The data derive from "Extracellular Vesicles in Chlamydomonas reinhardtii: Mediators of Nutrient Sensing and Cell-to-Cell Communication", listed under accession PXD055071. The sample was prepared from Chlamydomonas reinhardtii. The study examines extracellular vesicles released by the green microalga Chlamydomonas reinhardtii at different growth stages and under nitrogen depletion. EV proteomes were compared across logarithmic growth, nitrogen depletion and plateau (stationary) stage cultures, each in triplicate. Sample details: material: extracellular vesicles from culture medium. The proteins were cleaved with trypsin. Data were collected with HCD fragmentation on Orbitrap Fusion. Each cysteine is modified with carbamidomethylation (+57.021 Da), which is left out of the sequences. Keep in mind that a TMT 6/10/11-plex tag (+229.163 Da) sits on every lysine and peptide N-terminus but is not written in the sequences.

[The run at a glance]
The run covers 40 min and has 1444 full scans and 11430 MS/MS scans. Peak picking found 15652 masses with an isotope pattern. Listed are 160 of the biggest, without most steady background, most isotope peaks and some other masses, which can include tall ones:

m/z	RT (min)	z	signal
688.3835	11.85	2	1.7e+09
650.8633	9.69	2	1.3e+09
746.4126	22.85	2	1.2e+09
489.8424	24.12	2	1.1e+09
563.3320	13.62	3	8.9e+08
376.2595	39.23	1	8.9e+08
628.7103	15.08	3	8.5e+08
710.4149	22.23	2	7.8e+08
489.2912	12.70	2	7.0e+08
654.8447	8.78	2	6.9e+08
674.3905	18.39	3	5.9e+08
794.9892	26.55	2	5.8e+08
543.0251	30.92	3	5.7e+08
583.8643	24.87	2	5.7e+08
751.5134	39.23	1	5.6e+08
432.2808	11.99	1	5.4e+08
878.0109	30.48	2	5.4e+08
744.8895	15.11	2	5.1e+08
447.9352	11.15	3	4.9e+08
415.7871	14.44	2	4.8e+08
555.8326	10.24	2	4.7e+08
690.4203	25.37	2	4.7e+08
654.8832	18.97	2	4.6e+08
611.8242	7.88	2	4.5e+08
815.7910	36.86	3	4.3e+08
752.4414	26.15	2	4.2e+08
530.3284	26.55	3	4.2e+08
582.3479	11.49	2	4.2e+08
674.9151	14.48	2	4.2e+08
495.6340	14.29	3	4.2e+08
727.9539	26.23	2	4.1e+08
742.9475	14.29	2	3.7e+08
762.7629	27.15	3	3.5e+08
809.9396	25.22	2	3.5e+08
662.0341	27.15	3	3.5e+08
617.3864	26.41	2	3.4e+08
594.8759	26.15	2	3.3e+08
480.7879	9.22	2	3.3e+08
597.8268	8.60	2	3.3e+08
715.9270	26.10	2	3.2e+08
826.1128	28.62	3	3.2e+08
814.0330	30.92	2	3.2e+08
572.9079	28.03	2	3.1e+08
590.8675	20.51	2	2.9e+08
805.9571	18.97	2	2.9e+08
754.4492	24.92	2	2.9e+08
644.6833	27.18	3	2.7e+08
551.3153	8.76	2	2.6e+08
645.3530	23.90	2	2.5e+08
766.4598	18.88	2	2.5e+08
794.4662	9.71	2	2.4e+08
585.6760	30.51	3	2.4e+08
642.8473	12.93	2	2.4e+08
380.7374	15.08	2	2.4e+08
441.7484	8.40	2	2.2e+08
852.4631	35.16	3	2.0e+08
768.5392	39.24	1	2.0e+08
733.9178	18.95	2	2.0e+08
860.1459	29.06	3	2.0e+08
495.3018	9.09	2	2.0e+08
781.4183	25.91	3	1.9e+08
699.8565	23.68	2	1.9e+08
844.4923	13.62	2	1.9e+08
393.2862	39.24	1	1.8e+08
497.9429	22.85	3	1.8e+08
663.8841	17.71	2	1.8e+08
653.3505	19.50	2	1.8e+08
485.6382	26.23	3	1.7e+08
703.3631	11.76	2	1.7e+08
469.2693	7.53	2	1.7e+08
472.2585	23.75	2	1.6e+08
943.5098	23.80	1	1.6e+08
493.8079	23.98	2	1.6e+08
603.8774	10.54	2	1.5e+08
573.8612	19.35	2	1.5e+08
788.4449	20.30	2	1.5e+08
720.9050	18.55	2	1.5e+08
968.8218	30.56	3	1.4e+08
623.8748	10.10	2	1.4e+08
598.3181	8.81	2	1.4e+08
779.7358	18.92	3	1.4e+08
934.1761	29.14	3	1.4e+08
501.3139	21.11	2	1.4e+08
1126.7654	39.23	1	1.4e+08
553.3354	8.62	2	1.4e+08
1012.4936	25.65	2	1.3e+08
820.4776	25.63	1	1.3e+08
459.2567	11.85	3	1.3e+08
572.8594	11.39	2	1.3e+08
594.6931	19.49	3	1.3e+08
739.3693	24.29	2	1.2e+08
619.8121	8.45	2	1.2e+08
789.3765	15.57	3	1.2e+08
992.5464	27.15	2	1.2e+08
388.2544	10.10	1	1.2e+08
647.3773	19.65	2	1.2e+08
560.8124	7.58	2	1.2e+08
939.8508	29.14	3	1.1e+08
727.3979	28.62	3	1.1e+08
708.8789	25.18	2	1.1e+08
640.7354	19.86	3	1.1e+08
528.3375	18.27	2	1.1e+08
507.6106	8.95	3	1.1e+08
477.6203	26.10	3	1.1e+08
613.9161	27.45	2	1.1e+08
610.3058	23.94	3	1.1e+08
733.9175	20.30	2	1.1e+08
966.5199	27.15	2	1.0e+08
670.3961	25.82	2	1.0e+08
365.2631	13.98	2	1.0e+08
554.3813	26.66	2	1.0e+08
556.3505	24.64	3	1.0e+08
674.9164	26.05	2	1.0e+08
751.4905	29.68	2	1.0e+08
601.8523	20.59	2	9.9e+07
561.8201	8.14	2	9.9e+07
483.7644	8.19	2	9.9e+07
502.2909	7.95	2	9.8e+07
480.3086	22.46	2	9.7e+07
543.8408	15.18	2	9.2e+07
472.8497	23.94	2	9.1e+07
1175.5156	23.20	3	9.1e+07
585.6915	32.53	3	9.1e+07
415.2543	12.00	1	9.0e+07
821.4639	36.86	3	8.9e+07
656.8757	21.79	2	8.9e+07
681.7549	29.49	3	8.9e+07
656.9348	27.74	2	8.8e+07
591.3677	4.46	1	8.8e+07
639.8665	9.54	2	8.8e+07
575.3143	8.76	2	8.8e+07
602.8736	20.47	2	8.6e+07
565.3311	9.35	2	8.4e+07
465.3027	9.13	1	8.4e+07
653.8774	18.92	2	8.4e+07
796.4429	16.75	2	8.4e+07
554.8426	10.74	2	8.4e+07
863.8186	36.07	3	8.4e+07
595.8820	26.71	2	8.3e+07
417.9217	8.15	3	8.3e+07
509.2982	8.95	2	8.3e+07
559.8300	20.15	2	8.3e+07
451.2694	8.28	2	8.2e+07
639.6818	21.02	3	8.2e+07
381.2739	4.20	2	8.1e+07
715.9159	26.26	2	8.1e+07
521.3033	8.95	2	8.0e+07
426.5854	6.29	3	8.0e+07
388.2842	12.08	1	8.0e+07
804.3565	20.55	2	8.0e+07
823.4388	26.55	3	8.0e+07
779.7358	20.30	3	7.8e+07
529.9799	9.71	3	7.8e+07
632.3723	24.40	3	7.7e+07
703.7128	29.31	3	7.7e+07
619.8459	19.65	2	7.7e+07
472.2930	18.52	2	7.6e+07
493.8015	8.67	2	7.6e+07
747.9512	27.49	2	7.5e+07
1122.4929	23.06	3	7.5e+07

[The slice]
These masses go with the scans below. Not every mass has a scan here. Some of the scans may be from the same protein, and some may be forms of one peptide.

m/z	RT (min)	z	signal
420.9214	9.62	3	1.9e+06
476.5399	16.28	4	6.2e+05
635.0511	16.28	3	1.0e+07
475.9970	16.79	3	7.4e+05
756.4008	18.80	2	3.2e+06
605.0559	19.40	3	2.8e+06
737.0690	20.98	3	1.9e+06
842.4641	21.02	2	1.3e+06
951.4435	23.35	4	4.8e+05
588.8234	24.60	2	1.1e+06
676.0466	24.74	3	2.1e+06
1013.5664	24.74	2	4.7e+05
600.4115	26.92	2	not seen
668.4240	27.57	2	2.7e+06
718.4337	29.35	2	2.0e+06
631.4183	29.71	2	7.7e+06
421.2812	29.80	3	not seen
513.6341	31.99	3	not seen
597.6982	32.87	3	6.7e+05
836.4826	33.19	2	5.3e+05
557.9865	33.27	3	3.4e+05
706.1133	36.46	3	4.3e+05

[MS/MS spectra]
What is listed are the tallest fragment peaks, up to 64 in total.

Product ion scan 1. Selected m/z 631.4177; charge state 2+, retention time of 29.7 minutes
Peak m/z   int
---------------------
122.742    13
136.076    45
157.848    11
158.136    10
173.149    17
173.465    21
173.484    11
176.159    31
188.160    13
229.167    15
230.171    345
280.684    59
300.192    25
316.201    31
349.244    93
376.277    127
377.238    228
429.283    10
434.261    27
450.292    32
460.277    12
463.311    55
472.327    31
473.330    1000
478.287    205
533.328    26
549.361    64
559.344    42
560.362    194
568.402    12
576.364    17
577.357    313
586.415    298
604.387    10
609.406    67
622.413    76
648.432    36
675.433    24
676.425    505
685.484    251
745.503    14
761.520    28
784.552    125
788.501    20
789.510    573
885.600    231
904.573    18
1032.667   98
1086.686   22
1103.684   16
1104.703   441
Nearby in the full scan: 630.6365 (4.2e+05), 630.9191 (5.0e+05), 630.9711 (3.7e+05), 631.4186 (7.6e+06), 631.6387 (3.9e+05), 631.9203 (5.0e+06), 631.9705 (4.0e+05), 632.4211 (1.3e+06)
Candidates: {"FTVVLPK": 0.99}
Marked peaks: {"tag ion": 230.171, "TVV internal": 300.192, "a1": 349.244, "y1": 376.277, "b1": 377.238, "a2": 450.292, "b2-H2O": 460.277, "y2": 473.330, "b2": 478.287, "a3": 549.361, "b3-H2O": 559.344, "y3-H2O": 568.402, "b3": 577.357, "y3": 586.415, "p-H2O^2": 622.413, "a4": 648.432, "b4": 676.425, "y4": 685.484, "y5": 784.552, "b5": 789.510, "y6": 885.600}

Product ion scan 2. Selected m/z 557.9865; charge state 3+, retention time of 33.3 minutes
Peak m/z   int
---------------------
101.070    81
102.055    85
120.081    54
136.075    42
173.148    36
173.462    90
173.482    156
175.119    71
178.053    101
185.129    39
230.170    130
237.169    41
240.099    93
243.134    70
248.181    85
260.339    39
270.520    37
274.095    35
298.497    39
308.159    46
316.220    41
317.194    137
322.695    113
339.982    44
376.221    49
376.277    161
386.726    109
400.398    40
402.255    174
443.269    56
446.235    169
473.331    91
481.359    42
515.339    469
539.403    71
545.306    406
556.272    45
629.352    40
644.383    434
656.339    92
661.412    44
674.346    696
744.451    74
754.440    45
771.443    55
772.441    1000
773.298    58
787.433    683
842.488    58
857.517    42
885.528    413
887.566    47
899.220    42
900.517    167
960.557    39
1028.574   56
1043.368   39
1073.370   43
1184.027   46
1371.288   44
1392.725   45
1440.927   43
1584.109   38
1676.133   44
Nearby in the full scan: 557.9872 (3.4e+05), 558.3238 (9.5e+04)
Candidates: {"TAIEQLLEVEAAR": 0.99}
Marked peaks: {"Q immonium": 101.070, "E immonium": 102.055, "y1": 175.119, "AI internal": 185.129, "tag ion": 230.170, "IE internal": 243.134, "y3": 317.194, "b2": 402.255, "y4": 446.235, "b3": 515.339, "y5": 545.306, "b4": 644.383, "y6-H2O": 656.339, "y6": 674.346, "a5": 744.451, "b5": 772.441, "y7": 787.433, "b6": 885.528, "y8": 900.517, "y9": 1028.574}

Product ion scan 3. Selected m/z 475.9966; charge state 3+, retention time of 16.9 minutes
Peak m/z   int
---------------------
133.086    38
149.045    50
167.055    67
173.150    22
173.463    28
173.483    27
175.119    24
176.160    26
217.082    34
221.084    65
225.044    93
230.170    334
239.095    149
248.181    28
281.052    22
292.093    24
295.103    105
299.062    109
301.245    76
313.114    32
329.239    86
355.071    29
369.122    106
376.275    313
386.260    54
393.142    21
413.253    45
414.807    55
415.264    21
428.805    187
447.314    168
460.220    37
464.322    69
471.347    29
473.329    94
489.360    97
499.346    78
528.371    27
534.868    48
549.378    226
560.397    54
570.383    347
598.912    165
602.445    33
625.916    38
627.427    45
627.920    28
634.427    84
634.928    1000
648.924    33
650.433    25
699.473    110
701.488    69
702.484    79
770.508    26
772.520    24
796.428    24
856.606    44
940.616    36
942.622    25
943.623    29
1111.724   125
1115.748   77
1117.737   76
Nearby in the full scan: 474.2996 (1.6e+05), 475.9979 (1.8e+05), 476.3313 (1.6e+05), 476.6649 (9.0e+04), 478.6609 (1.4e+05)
Candidates: {"VGIKPPK": 0.99}
Marked peaks: {"tag ion": 230.170, "a1": 301.245, "b1": 329.239, "y1": 376.275, "b2": 386.260, "b4^2": 428.805, "y4^2": 464.322, "a3": 471.347, "y2": 473.329, "b3": 499.346, "GIK internal": 528.371, "y6^2": 549.378, "y3": 570.383, "b4": 856.606}

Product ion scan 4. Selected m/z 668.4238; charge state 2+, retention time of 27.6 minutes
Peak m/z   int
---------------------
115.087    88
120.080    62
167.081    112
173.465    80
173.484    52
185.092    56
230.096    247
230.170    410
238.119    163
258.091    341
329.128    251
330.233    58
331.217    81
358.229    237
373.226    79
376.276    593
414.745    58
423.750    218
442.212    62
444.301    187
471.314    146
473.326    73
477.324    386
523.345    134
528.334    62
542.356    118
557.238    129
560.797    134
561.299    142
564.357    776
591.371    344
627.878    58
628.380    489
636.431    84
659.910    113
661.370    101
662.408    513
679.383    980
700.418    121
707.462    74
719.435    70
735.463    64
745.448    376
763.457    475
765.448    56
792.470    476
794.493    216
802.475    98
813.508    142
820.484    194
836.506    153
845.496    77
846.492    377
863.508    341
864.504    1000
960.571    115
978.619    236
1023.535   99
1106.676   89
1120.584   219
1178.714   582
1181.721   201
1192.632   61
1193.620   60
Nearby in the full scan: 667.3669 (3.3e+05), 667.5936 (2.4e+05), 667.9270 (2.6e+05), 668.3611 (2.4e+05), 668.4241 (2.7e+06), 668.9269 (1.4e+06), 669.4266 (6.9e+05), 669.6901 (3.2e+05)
Candidates: {"QLASALFK": 0.99}
Marked peaks: {"F immonium": 120.080, "tag ion": 230.170, "a1": 330.233, "b1": 358.229, "y1": 376.276, "b2": 471.314, "y2": 523.345, "b3": 542.356, "y3": 636.431, "p-NH3^2": 659.910, "b5": 700.418, "y4": 707.462, "y5": 794.493, "b6": 813.508, "b7": 960.571, "y7": 978.619}

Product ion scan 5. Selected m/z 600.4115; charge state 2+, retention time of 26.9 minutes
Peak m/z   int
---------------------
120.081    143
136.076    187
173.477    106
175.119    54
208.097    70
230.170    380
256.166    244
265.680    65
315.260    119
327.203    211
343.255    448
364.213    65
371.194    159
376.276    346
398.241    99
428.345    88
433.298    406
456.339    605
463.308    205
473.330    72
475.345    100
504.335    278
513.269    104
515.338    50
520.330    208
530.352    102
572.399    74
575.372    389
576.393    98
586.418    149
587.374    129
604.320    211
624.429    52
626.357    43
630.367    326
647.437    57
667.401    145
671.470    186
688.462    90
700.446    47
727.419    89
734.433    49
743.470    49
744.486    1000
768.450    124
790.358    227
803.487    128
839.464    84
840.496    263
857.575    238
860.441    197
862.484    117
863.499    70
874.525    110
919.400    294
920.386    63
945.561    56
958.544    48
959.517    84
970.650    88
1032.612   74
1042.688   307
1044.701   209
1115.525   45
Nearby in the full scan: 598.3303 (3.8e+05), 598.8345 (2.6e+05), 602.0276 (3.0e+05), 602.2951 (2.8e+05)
Candidates: {"LLPAISK": 0.98}
Marked peaks: {"tag ion": 230.170, "a1": 315.260, "b1": 343.255, "y1": 376.276, "a2": 428.345, "b2": 456.339, "y2": 463.308, "y3": 576.393, "b4": 624.429, "y5": 744.486, "y6": 857.575}

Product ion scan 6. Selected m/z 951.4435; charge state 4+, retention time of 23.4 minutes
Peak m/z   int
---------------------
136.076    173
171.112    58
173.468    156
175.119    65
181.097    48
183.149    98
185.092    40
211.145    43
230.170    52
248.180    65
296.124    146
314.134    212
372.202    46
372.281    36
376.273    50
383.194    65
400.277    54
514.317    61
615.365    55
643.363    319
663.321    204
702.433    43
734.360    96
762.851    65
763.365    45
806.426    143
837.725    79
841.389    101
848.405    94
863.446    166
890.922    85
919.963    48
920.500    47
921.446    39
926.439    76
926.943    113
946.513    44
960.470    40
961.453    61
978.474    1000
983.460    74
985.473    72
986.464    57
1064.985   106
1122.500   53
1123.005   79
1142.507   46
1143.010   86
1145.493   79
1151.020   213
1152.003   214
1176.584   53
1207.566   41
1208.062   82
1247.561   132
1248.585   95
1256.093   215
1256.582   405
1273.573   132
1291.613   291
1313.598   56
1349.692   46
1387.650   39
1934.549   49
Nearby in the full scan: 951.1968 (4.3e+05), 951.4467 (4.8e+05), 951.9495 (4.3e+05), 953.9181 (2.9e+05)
Candidates: {"GINEYGDPTDPLGDYNAVGTHLQCHNAPNNYR selected as M+1": 0.99}
Marked peaks: {"Y immonium": 136.076, "LG internal": 171.112, "y1": 175.119, "PL-CO internal": 183.149, "PL internal": 211.145, "tag ion": 230.170, "DPT-H2O internal": 296.124, "DPT internal": 314.134, "a2": 372.281, "DPLG internal": 383.194, "b2": 400.277, "b3": 514.317, "a4": 615.365, "b4": 643.363, "y5": 663.321, "y6": 734.360, "b5": 806.426, "y22^3": 837.725, "y14^2": 841.389, "y7": 848.405, "b6": 863.446, "y15^2": 890.922, "y16^2": 926.439, "y16^2 M+1": 926.943, "b7-H2O": 960.470, "b7-NH3": 961.453, "b7": 978.474, "y17^2": 983.460, "y8": 985.473, "y18^2": 1064.985, "y19^2": 1122.500, "y19^2 M+1": 1123.005, "y20-NH3^2": 1142.507, "y20-NH3^2 M+1": 1143.010, "y9": 1145.493, "y20^2": 1151.020, "b9": 1176.584, "y21^2": 1207.566, "y21^2 M+1": 1208.062, "y22-NH3^2": 1247.561, "y22^2": 1256.093, "b22-NH3^2": 1256.582, "b10": 1291.613, "y23^2": 1313.598}

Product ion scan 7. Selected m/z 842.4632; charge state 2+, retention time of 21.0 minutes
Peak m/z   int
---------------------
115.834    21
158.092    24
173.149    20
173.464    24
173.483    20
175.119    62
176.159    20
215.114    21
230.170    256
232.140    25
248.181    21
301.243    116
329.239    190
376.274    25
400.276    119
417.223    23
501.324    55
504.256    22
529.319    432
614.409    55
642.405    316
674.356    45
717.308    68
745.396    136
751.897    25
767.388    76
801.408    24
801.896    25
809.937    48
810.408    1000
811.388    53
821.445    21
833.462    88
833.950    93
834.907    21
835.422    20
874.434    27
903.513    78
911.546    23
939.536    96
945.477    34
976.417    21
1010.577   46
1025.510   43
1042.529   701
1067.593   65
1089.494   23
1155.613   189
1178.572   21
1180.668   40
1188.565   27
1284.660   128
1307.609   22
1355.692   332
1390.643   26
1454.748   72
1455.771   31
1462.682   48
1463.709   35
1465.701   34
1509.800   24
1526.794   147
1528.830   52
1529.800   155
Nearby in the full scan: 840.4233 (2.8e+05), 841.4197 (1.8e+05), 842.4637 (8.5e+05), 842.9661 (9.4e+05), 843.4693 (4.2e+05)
Candidates: {"VAELPAEAGLSGQGR": 0.99}
Marked peaks: {"y1-NH3": 158.092, "y1": 175.119, "y2-NH3": 215.114, "tag ion": 230.170, "y2": 232.140, "a1": 301.243, "b1": 329.239, "b2": 400.276, "y4": 417.223, "a3": 501.324, "y5": 504.256, "b3": 529.319, "a4": 614.409, "b4": 642.405, "y7": 674.356, "y8": 745.396, "p-H2O^2": 833.462, "p-NH3^2": 833.950, "y9": 874.434, "a7": 911.546, "b7": 939.536, "y10": 945.477, "b8": 1010.577, "y11-NH3": 1025.510, "y11": 1042.529, "b9": 1067.593, "y12": 1155.613, "b10": 1180.668, "y13": 1284.660, "y14": 1355.692, "b14": 1509.800}

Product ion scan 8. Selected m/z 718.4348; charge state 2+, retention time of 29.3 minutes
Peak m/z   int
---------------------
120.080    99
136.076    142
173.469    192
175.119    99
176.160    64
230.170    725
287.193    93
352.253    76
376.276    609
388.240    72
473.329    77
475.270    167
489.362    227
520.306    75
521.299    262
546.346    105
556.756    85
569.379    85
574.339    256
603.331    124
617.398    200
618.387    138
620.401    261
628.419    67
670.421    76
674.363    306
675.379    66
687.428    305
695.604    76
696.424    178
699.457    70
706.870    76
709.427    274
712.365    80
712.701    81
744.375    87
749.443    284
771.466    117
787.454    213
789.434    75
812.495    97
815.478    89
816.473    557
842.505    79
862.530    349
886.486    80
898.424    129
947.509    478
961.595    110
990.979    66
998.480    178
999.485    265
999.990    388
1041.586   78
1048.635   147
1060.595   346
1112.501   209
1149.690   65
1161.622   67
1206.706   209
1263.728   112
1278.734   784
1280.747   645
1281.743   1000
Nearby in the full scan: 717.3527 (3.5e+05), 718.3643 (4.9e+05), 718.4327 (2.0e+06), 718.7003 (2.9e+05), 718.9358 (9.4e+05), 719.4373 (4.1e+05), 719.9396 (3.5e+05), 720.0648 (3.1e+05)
Candidates: {"GTSVLEMIK": 0.99}
Marked peaks: {"tag ion": 230.170, "b1": 287.193, "y1": 376.276, "b2": 388.240, "b3": 475.270, "y2": 489.362, "a4": 546.346, "b4": 574.339, "y3": 620.401, "b5": 687.428, "p-H2O^2": 709.427, "y4": 749.443, "b6": 816.473, "y5": 862.530, "b7": 947.509, "y6": 961.595, "y7": 1048.635, "b8": 1060.595, "y8": 1149.690}

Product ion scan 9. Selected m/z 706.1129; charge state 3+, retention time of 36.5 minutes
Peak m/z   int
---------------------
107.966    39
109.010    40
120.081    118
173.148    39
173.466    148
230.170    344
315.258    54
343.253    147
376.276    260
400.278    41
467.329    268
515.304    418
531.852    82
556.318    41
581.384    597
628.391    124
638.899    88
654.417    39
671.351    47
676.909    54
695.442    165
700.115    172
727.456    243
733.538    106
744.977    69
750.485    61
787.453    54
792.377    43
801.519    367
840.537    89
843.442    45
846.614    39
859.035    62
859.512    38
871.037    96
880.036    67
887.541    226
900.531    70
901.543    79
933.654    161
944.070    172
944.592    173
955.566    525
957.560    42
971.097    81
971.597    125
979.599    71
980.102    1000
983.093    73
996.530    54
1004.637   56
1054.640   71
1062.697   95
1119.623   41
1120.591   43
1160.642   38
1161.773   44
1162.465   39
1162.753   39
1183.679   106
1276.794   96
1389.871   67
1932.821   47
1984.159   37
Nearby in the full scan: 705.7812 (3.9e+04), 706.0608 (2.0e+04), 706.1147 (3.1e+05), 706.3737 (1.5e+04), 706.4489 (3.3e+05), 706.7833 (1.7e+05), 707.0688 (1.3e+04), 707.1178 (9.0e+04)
Candidates: {"LGDLVLDVESLKK": 0.99}
Marked peaks: {"tag ion": 230.170, "a1": 315.258, "b1": 343.253, "y1": 376.276, "b2": 400.278, "y4^2": 467.329, "b3": 515.304, "y5^2": 531.852, "y6^2": 581.384, "b4": 628.391, "y7^2": 638.899, "y8^2": 695.442, "p-H2O^3": 700.115, "b5": 727.456, "y2": 733.538, "y9^2": 744.977, "y10^2": 801.519, "b6": 840.537, "y3": 846.614, "y11^2": 859.035, "b12^2": 871.037, "y12^2": 887.541, "y4": 933.654, "b7": 955.566, "b8": 1054.640, "y5": 1062.697, "y6": 1161.773, "b9": 1183.679, "y7": 1276.794, "y8": 1389.871}

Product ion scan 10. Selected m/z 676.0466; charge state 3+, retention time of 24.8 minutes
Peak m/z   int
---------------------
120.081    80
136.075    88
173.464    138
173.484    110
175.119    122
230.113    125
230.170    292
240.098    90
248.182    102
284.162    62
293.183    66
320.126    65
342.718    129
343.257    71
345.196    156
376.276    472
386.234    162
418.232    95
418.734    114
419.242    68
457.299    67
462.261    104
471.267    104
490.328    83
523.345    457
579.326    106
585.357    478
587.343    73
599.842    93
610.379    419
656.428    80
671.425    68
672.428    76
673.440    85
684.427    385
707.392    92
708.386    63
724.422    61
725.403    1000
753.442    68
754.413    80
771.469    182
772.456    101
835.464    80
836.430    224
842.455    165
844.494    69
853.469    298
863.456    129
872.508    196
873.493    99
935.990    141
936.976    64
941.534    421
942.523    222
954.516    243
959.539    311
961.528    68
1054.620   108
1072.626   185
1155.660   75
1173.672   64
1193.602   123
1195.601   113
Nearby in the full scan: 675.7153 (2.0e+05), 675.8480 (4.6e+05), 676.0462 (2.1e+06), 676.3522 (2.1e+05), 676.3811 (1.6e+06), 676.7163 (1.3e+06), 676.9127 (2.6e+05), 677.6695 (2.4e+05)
Candidates: {"LNQVSTSLTQN(+0.98)SFK": 0.98}
Marked peaks: {"F immonium": 120.081, "TQ internal": 230.113, "tag ion": 230.170, "b1": 343.257, "y1": 376.276, "y5-H2O^2": 418.232, "b2": 457.299, "y2": 523.345, "b3": 585.357, "y3": 610.379, "a4": 656.428, "b4": 684.427, "y4-H2O": 707.392, "y4-NH3": 708.386, "y4": 725.403, "b5-H2O": 753.442, "b5": 771.469, "y5-H2O": 835.464, "y5-NH3": 836.430, "y13^2": 842.455, "y5": 853.469, "b6": 872.508, "b7-H2O": 941.534, "b7-NH3": 942.523, "y6": 954.516, "b7": 959.539, "b8-H2O": 1054.620, "b8": 1072.626, "b9-H2O": 1155.660, "b9": 1173.672}

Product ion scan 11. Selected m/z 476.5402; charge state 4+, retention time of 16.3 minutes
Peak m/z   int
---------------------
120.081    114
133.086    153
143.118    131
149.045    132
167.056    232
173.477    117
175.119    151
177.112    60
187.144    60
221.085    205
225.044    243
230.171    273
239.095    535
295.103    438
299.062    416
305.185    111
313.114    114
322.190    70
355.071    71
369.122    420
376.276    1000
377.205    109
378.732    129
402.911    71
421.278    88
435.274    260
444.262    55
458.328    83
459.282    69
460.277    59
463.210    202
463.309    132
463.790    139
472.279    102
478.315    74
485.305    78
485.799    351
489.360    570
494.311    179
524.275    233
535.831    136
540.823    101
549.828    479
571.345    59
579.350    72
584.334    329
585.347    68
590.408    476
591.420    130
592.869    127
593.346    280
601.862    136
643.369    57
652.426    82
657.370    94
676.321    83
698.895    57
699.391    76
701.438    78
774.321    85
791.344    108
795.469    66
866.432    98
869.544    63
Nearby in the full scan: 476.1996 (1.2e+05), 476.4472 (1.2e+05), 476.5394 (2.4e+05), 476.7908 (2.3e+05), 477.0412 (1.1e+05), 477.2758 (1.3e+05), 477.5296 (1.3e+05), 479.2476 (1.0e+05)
Candidates: {"RQELITQSQTLK": 0.99}
Marked peaks: {"tag ion": 230.171, "b3^2": 322.190, "y1": 376.276, "b4^2": 378.732, "b5^2": 435.274, "p-NH3^4": 472.279, "b6^2": 485.799, "y2": 489.360, "b7-H2O^2": 540.823, "b7^2": 549.828, "b8-H2O^2": 584.334, "y3": 590.408, "b8^2": 593.346, "b3": 643.369, "b9^2": 657.370, "b10-H2O^2": 698.895, "b10-H2O^2 M+1": 699.391, "y4-NH3": 701.438, "b5": 869.544}

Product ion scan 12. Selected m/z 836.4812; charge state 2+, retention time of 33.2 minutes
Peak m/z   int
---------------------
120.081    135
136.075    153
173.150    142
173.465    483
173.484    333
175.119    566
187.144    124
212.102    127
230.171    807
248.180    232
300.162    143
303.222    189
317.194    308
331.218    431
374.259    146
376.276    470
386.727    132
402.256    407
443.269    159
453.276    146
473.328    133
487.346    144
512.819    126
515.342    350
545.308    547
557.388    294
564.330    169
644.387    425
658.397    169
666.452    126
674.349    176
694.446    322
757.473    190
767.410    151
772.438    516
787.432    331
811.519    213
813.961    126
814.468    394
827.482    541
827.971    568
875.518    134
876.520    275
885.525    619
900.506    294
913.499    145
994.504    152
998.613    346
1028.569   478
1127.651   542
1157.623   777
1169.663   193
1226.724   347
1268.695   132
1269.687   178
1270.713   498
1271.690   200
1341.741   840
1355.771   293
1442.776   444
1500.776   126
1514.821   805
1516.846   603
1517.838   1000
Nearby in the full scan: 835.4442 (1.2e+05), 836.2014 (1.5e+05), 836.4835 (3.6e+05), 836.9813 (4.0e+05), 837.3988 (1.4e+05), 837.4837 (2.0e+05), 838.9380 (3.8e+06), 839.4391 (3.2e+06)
Same neutral mass as scan 2, in a different charge state and at about the same time. Shared peaks include that scan's b6, y1, y3, y5, y6, y7, y8 and y9.
Candidates: {"TAIEQLLEVEAAR": 0.99}
Marked peaks: {"y1": 175.119, "tag ion": 230.171, "y3-NH3": 300.162, "a1": 303.222, "y3": 317.194, "b1": 331.218, "a2": 374.259, "b2": 402.256, "a3": 487.346, "b3": 515.342, "y5": 545.308, "b4": 644.387, "y6": 674.349, "b5": 772.438, "y7": 787.432, "p-H2O^2": 827.482, "p-NH3^2": 827.971, "b6": 885.525, "y8": 900.506, "b7": 998.613, "y9": 1028.569, "b8": 1127.651, "y10": 1157.623, "b9": 1226.724, "y11": 1270.713, "y12": 1341.741, "b10": 1355.771}

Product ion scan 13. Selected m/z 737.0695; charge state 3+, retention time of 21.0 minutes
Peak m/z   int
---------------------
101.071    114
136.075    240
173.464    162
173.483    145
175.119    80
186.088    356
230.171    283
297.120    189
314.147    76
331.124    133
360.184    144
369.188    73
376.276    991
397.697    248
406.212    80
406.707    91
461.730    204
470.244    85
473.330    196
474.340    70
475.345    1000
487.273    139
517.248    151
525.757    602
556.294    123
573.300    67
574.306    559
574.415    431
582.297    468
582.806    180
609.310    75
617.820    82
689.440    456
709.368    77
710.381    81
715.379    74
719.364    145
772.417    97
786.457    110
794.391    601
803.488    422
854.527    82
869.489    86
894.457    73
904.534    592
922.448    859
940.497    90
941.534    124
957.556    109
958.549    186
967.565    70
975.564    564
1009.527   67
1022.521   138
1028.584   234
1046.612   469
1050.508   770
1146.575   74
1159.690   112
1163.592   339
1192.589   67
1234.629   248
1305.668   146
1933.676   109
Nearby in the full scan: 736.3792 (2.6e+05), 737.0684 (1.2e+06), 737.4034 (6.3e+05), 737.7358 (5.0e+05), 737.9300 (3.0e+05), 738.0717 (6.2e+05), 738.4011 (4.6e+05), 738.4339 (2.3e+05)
Candidates: {"GAESYGQQLAATNDVVK": 0.99}
Marked peaks: {"Q immonium": 101.071, "Y immonium": 136.075, "GQ internal": 186.088, "tag ion": 230.171, "GQQ internal": 314.147, "TND internal": 331.124, "y1": 376.276, "y2": 475.345, "b3": 487.273, "b4-H2O": 556.294, "b4": 574.306, "y3": 574.415, "y4": 689.440, "b5-H2O": 719.364, "y5-NH3": 786.457, "b6": 794.391, "y5": 803.488, "a7": 894.457, "y6": 904.534, "b7": 922.448, "y7-H2O": 957.556, "y7-NH3": 958.549, "y7": 975.564, "y8": 1046.612, "b8": 1050.508, "b9-NH3": 1146.575, "y9": 1159.690, "b9": 1163.592, "b10": 1234.629, "b11": 1305.668}

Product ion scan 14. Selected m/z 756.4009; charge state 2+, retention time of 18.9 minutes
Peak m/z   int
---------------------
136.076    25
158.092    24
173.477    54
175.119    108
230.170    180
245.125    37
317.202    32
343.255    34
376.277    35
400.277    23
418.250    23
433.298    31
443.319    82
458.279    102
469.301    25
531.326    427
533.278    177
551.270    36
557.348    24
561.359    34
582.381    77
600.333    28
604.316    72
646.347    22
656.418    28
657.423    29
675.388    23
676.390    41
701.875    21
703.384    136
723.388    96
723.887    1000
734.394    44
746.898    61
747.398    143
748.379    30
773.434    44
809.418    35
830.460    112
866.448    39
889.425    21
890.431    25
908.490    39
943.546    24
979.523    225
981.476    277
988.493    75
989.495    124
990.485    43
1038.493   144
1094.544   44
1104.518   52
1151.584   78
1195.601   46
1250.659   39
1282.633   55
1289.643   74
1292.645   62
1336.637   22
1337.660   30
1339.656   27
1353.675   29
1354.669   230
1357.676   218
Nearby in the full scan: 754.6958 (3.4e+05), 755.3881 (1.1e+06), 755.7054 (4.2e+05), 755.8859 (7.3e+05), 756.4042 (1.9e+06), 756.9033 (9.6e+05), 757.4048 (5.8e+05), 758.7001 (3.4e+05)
Candidates: {"STDAVYDGLVSR": 0.99}
Marked peaks: {"Y immonium": 136.076, "y1-NH3": 158.092, "y1": 175.119, "tag ion": 230.170, "y2-NH3": 245.125, "b1": 317.202, "b2": 418.250, "y5": 531.326, "b3": 533.278, "b4": 604.316, "y6": 646.347, "a5": 675.388, "b5": 703.384, "p-H2O^2": 747.398, "y7": 809.418, "b6": 866.448, "y8": 908.490, "y9": 979.523, "b7": 981.476, "b8": 1038.493, "y10": 1094.544, "b9": 1151.584, "y11": 1195.601, "b10": 1250.659}

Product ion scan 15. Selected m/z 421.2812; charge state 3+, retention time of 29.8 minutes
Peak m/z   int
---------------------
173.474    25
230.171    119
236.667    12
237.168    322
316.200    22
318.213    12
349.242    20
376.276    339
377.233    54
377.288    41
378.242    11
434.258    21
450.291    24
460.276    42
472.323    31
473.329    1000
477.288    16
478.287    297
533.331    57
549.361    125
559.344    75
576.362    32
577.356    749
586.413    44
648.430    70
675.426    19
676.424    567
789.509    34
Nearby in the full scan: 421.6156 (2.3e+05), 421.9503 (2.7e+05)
Same neutral mass as scan 1, in a different charge state and at about the same time. Recurring here: scan 1's b2, b3, b4, b5, y1, y2 and y3.
Candidates: {"FTVVLPK": 0.99}
Marked peaks: {"tag ion": 230.171, "y2^2": 237.168, "a1": 349.242, "y1": 376.276, "a2": 450.291, "b2-H2O": 460.276, "y2": 473.329, "b2": 478.287, "a3": 549.361, "b3-H2O": 559.344, "b3": 577.356, "y3": 586.413, "a4": 648.430, "b4": 676.424, "b5": 789.509}

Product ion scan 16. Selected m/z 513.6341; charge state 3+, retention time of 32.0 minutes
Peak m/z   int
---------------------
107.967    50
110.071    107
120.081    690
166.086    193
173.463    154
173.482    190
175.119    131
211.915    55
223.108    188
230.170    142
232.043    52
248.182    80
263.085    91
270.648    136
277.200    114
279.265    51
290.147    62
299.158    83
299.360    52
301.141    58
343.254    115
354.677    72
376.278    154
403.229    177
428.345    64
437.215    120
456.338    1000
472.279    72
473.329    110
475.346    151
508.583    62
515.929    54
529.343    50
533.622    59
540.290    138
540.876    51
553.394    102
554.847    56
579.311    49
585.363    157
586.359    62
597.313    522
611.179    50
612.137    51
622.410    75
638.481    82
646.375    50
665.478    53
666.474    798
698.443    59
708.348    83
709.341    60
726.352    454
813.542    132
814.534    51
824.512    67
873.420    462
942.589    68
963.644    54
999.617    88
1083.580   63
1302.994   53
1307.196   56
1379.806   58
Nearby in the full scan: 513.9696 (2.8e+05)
Candidates: {"LLPLFEGHLDR": 0.99}
Marked peaks: {"H immonium": 110.071, "F immonium": 120.081, "y1": 175.119, "tag ion": 230.170, "y4^2": 270.648, "y2": 290.147, "y5^2": 299.158, "b1": 343.254, "y6-H2O^2": 354.677, "y3": 403.229, "a2": 428.345, "y7^2": 437.215, "b2": 456.338, "y4": 540.290, "b3": 553.394, "y5-H2O": 579.311, "y5": 597.313, "a4": 638.481, "b4": 666.474, "y6-H2O": 708.348, "y6": 726.352, "b5": 813.542, "y7": 873.420, "b6": 942.589, "b7": 999.617}

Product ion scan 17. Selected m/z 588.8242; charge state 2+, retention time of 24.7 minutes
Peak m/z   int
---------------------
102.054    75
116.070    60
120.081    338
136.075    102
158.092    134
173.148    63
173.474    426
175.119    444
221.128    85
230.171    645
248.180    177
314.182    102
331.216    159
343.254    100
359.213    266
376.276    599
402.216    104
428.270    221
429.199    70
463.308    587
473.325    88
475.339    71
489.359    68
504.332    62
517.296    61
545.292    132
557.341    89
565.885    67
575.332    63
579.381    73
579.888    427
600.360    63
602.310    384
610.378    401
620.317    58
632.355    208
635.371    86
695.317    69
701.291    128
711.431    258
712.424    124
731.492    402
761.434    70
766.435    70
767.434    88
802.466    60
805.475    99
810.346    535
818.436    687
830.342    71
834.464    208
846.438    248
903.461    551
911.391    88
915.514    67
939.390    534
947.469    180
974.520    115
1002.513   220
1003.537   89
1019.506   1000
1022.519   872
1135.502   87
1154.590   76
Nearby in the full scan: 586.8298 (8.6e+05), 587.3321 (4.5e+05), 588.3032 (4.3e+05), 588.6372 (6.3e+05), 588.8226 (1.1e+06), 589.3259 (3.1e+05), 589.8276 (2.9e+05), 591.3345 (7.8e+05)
Candidates: {"EWGPFGVR": 0.99}
Marked peaks: {"E immonium": 102.054, "F immonium": 120.081, "y1-NH3": 158.092, "y1": 175.119, "tag ion": 230.171, "y3-NH3": 314.182, "a1": 331.216, "b1": 359.213, "a2": 517.296, "b2": 545.292, "y5": 575.332, "b3": 602.310, "y6": 632.355, "y7": 818.436, "b5": 846.438, "b6": 903.461, "b7": 1002.513}

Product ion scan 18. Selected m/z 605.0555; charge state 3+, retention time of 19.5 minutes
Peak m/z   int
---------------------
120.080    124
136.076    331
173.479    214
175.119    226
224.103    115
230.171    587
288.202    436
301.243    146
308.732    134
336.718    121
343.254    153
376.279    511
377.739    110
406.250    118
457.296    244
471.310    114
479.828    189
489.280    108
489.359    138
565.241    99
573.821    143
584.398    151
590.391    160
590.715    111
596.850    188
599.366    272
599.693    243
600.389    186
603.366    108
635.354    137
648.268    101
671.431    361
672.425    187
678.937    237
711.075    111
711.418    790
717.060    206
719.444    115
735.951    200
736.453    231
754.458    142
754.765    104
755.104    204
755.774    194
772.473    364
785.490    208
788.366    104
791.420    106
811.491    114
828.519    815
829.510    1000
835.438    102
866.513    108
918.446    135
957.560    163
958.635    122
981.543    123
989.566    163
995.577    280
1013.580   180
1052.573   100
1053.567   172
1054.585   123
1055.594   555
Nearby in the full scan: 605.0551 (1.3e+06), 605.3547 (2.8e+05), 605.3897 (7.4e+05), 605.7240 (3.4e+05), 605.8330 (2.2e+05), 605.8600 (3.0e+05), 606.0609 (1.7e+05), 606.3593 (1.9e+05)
Candidates: {"LNPLSTPQKK": 0.95}
Marked peaks: {"tag ion": 230.171, "b1": 343.254, "y1": 376.279, "b2": 457.296, "y4-NH3^2": 471.310, "y4^2": 479.828, "y8^2": 678.937, "b9^2": 719.444, "y9^2": 735.951, "b5-H2O": 736.453, "b5": 754.458, "y4": 958.635}

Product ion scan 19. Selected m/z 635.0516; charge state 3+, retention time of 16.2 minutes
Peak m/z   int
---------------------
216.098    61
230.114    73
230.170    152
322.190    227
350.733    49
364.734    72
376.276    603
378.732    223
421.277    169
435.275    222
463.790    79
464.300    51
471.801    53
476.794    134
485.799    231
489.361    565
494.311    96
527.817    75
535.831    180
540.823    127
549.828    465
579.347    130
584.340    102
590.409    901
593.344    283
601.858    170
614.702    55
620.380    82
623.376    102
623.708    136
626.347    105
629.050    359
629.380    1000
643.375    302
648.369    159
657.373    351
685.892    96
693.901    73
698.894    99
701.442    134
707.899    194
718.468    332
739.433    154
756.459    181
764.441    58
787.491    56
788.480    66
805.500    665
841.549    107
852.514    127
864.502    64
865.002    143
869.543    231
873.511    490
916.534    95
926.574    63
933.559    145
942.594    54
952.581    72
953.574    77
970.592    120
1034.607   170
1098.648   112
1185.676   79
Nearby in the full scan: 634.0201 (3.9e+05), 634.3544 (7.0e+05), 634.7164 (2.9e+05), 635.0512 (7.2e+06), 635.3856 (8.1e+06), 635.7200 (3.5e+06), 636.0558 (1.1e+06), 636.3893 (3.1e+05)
The same neutral mass as scan 11, at another charge and at about the same time. Shared peaks include that scan's b5^2, b6^2, b7^2, b8^2, b9^2, y1, y2 and y3.
Candidates: {"RQELITQSQTLK": 0.99}
Marked peaks: {"QS internal": 216.098, "TQ internal": 230.114, "tag ion": 230.170, "b3^2": 322.190, "y4-H2O^2": 350.733, "y1": 376.276, "b4^2": 378.732, "b5^2": 435.275, "b6-H2O^2": 476.794, "b6^2": 485.799, "y2": 489.361, "b7-H2O^2": 540.823, "b7^2": 549.828, "b8-H2O^2": 584.340, "y3": 590.409, "b8^2": 593.344, "b3-NH3": 626.347, "p-H2O^3": 629.050, "p-NH3^3": 629.380, "b3": 643.375, "b9-H2O^2": 648.369, "b9^2": 657.373, "b10-H2O^2": 698.894, "y4-NH3": 701.442, "b10^2": 707.899, "y4": 718.468, "b4-NH3": 739.433, "b4": 756.459, "b11^2": 764.441, "y5-H2O": 787.491, "y5-NH3": 788.480, "y5": 805.500, "a5": 841.549, "b5-NH3": 852.514, "b5": 869.543, "y6-NH3": 916.534, "y6": 933.559, "a6": 942.594, "b6-H2O": 952.581, "b6": 970.592, "y7": 1034.607, "b7": 1098.648, "b8": 1185.676}

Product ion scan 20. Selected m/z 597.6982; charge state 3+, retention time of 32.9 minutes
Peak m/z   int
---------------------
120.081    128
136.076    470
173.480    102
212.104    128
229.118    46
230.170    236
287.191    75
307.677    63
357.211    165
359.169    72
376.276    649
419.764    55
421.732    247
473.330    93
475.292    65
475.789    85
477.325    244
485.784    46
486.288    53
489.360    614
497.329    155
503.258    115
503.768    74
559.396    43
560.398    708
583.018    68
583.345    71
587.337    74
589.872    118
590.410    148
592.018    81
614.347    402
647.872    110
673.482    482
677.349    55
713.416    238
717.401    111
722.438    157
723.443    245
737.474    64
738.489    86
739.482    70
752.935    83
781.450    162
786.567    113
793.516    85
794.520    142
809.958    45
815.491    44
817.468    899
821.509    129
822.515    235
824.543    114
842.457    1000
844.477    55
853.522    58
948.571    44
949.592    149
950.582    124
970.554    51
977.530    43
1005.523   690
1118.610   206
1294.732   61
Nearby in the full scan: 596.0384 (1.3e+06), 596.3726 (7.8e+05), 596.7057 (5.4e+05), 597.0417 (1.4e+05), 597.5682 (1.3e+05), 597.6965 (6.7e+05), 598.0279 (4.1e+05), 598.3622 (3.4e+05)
Candidates: {"QAGQVEYLLALK": 0.99}
Marked peaks: {"Y immonium": 136.076, "VE internal": 229.118, "tag ion": 230.170, "y1": 376.276, "b3": 486.288, "y2": 489.360, "y3": 560.398, "p-NH3^3": 592.018, "b4": 614.347, "y4": 673.482, "b5": 713.416, "y5": 786.567, "b6": 842.457, "a7": 977.530, "b7": 1005.523, "b8": 1118.610}

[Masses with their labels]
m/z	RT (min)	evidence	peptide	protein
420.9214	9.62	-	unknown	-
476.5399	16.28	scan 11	RQELITQSQTLK	rps2
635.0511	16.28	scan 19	RQELITQSQTLK	rps2
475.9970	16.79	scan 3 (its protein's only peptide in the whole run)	VGIKPPK	AAA+ ATPase domain-containing protein (A8IR41) (rests on one peptide)
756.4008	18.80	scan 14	STDAVYDGLVSR	Uncharacterized protein (A0A2K3CPB5)
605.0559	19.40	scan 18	LNPLSTPQKK	rps2
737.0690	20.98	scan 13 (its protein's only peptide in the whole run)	GAESYGQQLAATNDVVK	Peptidase M11 gametolysin domain-containing protein (A0A2K3D1D8) (rests on one peptide)
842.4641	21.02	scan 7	VAELPAEAGLSGQGR	Uncharacterized protein (A0A2K3CPB5)
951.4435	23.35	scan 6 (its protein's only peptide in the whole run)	GINEYGDPTDPLGDYNAVGTHLQCHNAPNNYR selected as M+1	Peptidase M11 gametolysin domain-containing protein (A0A2K3D1D8) (rests on one peptide)
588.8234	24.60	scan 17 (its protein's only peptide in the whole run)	EWGPFGVR	Uncharacterized protein (A8JBX4) (rests on one peptide)
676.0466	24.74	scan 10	LNQVSTSLTQN(+0.98)SFK	rps2
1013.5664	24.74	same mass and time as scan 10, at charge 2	LNQVSTSLTQN(+0.98)SFK	rps2
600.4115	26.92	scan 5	LLPAISK	TOG domain-containing protein (A0A2K3E5R0)
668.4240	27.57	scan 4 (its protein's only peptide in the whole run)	QLASALFK	Uncharacterized protein (A8IK60) (rests on one peptide)
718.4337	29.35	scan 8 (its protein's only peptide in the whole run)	GTSVLEMIK	UDP-glucose 4-epimerase (A8J9S9) (rests on one peptide)
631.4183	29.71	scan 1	FTVVLPK	rps2
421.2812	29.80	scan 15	FTVVLPK	rps2
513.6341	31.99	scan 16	LLPLFEGHLDR	TOG domain-containing protein (A0A2K3E5R0)
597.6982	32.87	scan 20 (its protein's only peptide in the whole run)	QAGQVEYLLALK	Beta-adaptin appendage C-terminal subdomain domain-containing protein (A0A2K3D8H2) (rests on one peptide)
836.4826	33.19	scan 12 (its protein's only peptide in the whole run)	TAIEQLLEVEAAR	diphthine methyl ester synthase (A0A2K3DRT9) (rests on one peptide)
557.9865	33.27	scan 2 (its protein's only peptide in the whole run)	TAIEQLLEVEAAR	diphthine methyl ester synthase (A0A2K3DRT9) (rests on one peptide)
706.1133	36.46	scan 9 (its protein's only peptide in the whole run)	LGDLVLDVESLKK	ABC transporter domain-containing protein (A8JCJ9) (rests on one peptide)

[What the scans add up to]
- Scans 1, 10, 11, 15, 18 and 19: 4 peptides of Small ribosomal subunit protein uS2c (rps2, A0A218N8X3). These scans cover residues 174-187, 191-197, 299-308 and 538-549 of its 910 residues.
- Scans 5 and 16: 2 peptides of TOG domain-containing protein (CHLRE_01g015600v5, A0A2K3E5R0). These scans cover residues 253-259 and 1286-1296 of its 2709 residues.
- Scans 6 and 13: 2 peptides of Peptidase M11 gametolysin domain-containing protein (CHLRE_13g605200v5, A0A2K3D1D8). These scans cover residues 393-409 and 476-507 of its 712 residues.
- Scans 7 and 14: 2 peptides of Uncharacterized protein (CHLRE_17g707100v5, A0A2K3CPB5). These scans cover residues 38-49 and 91-105 of its 1828 residues.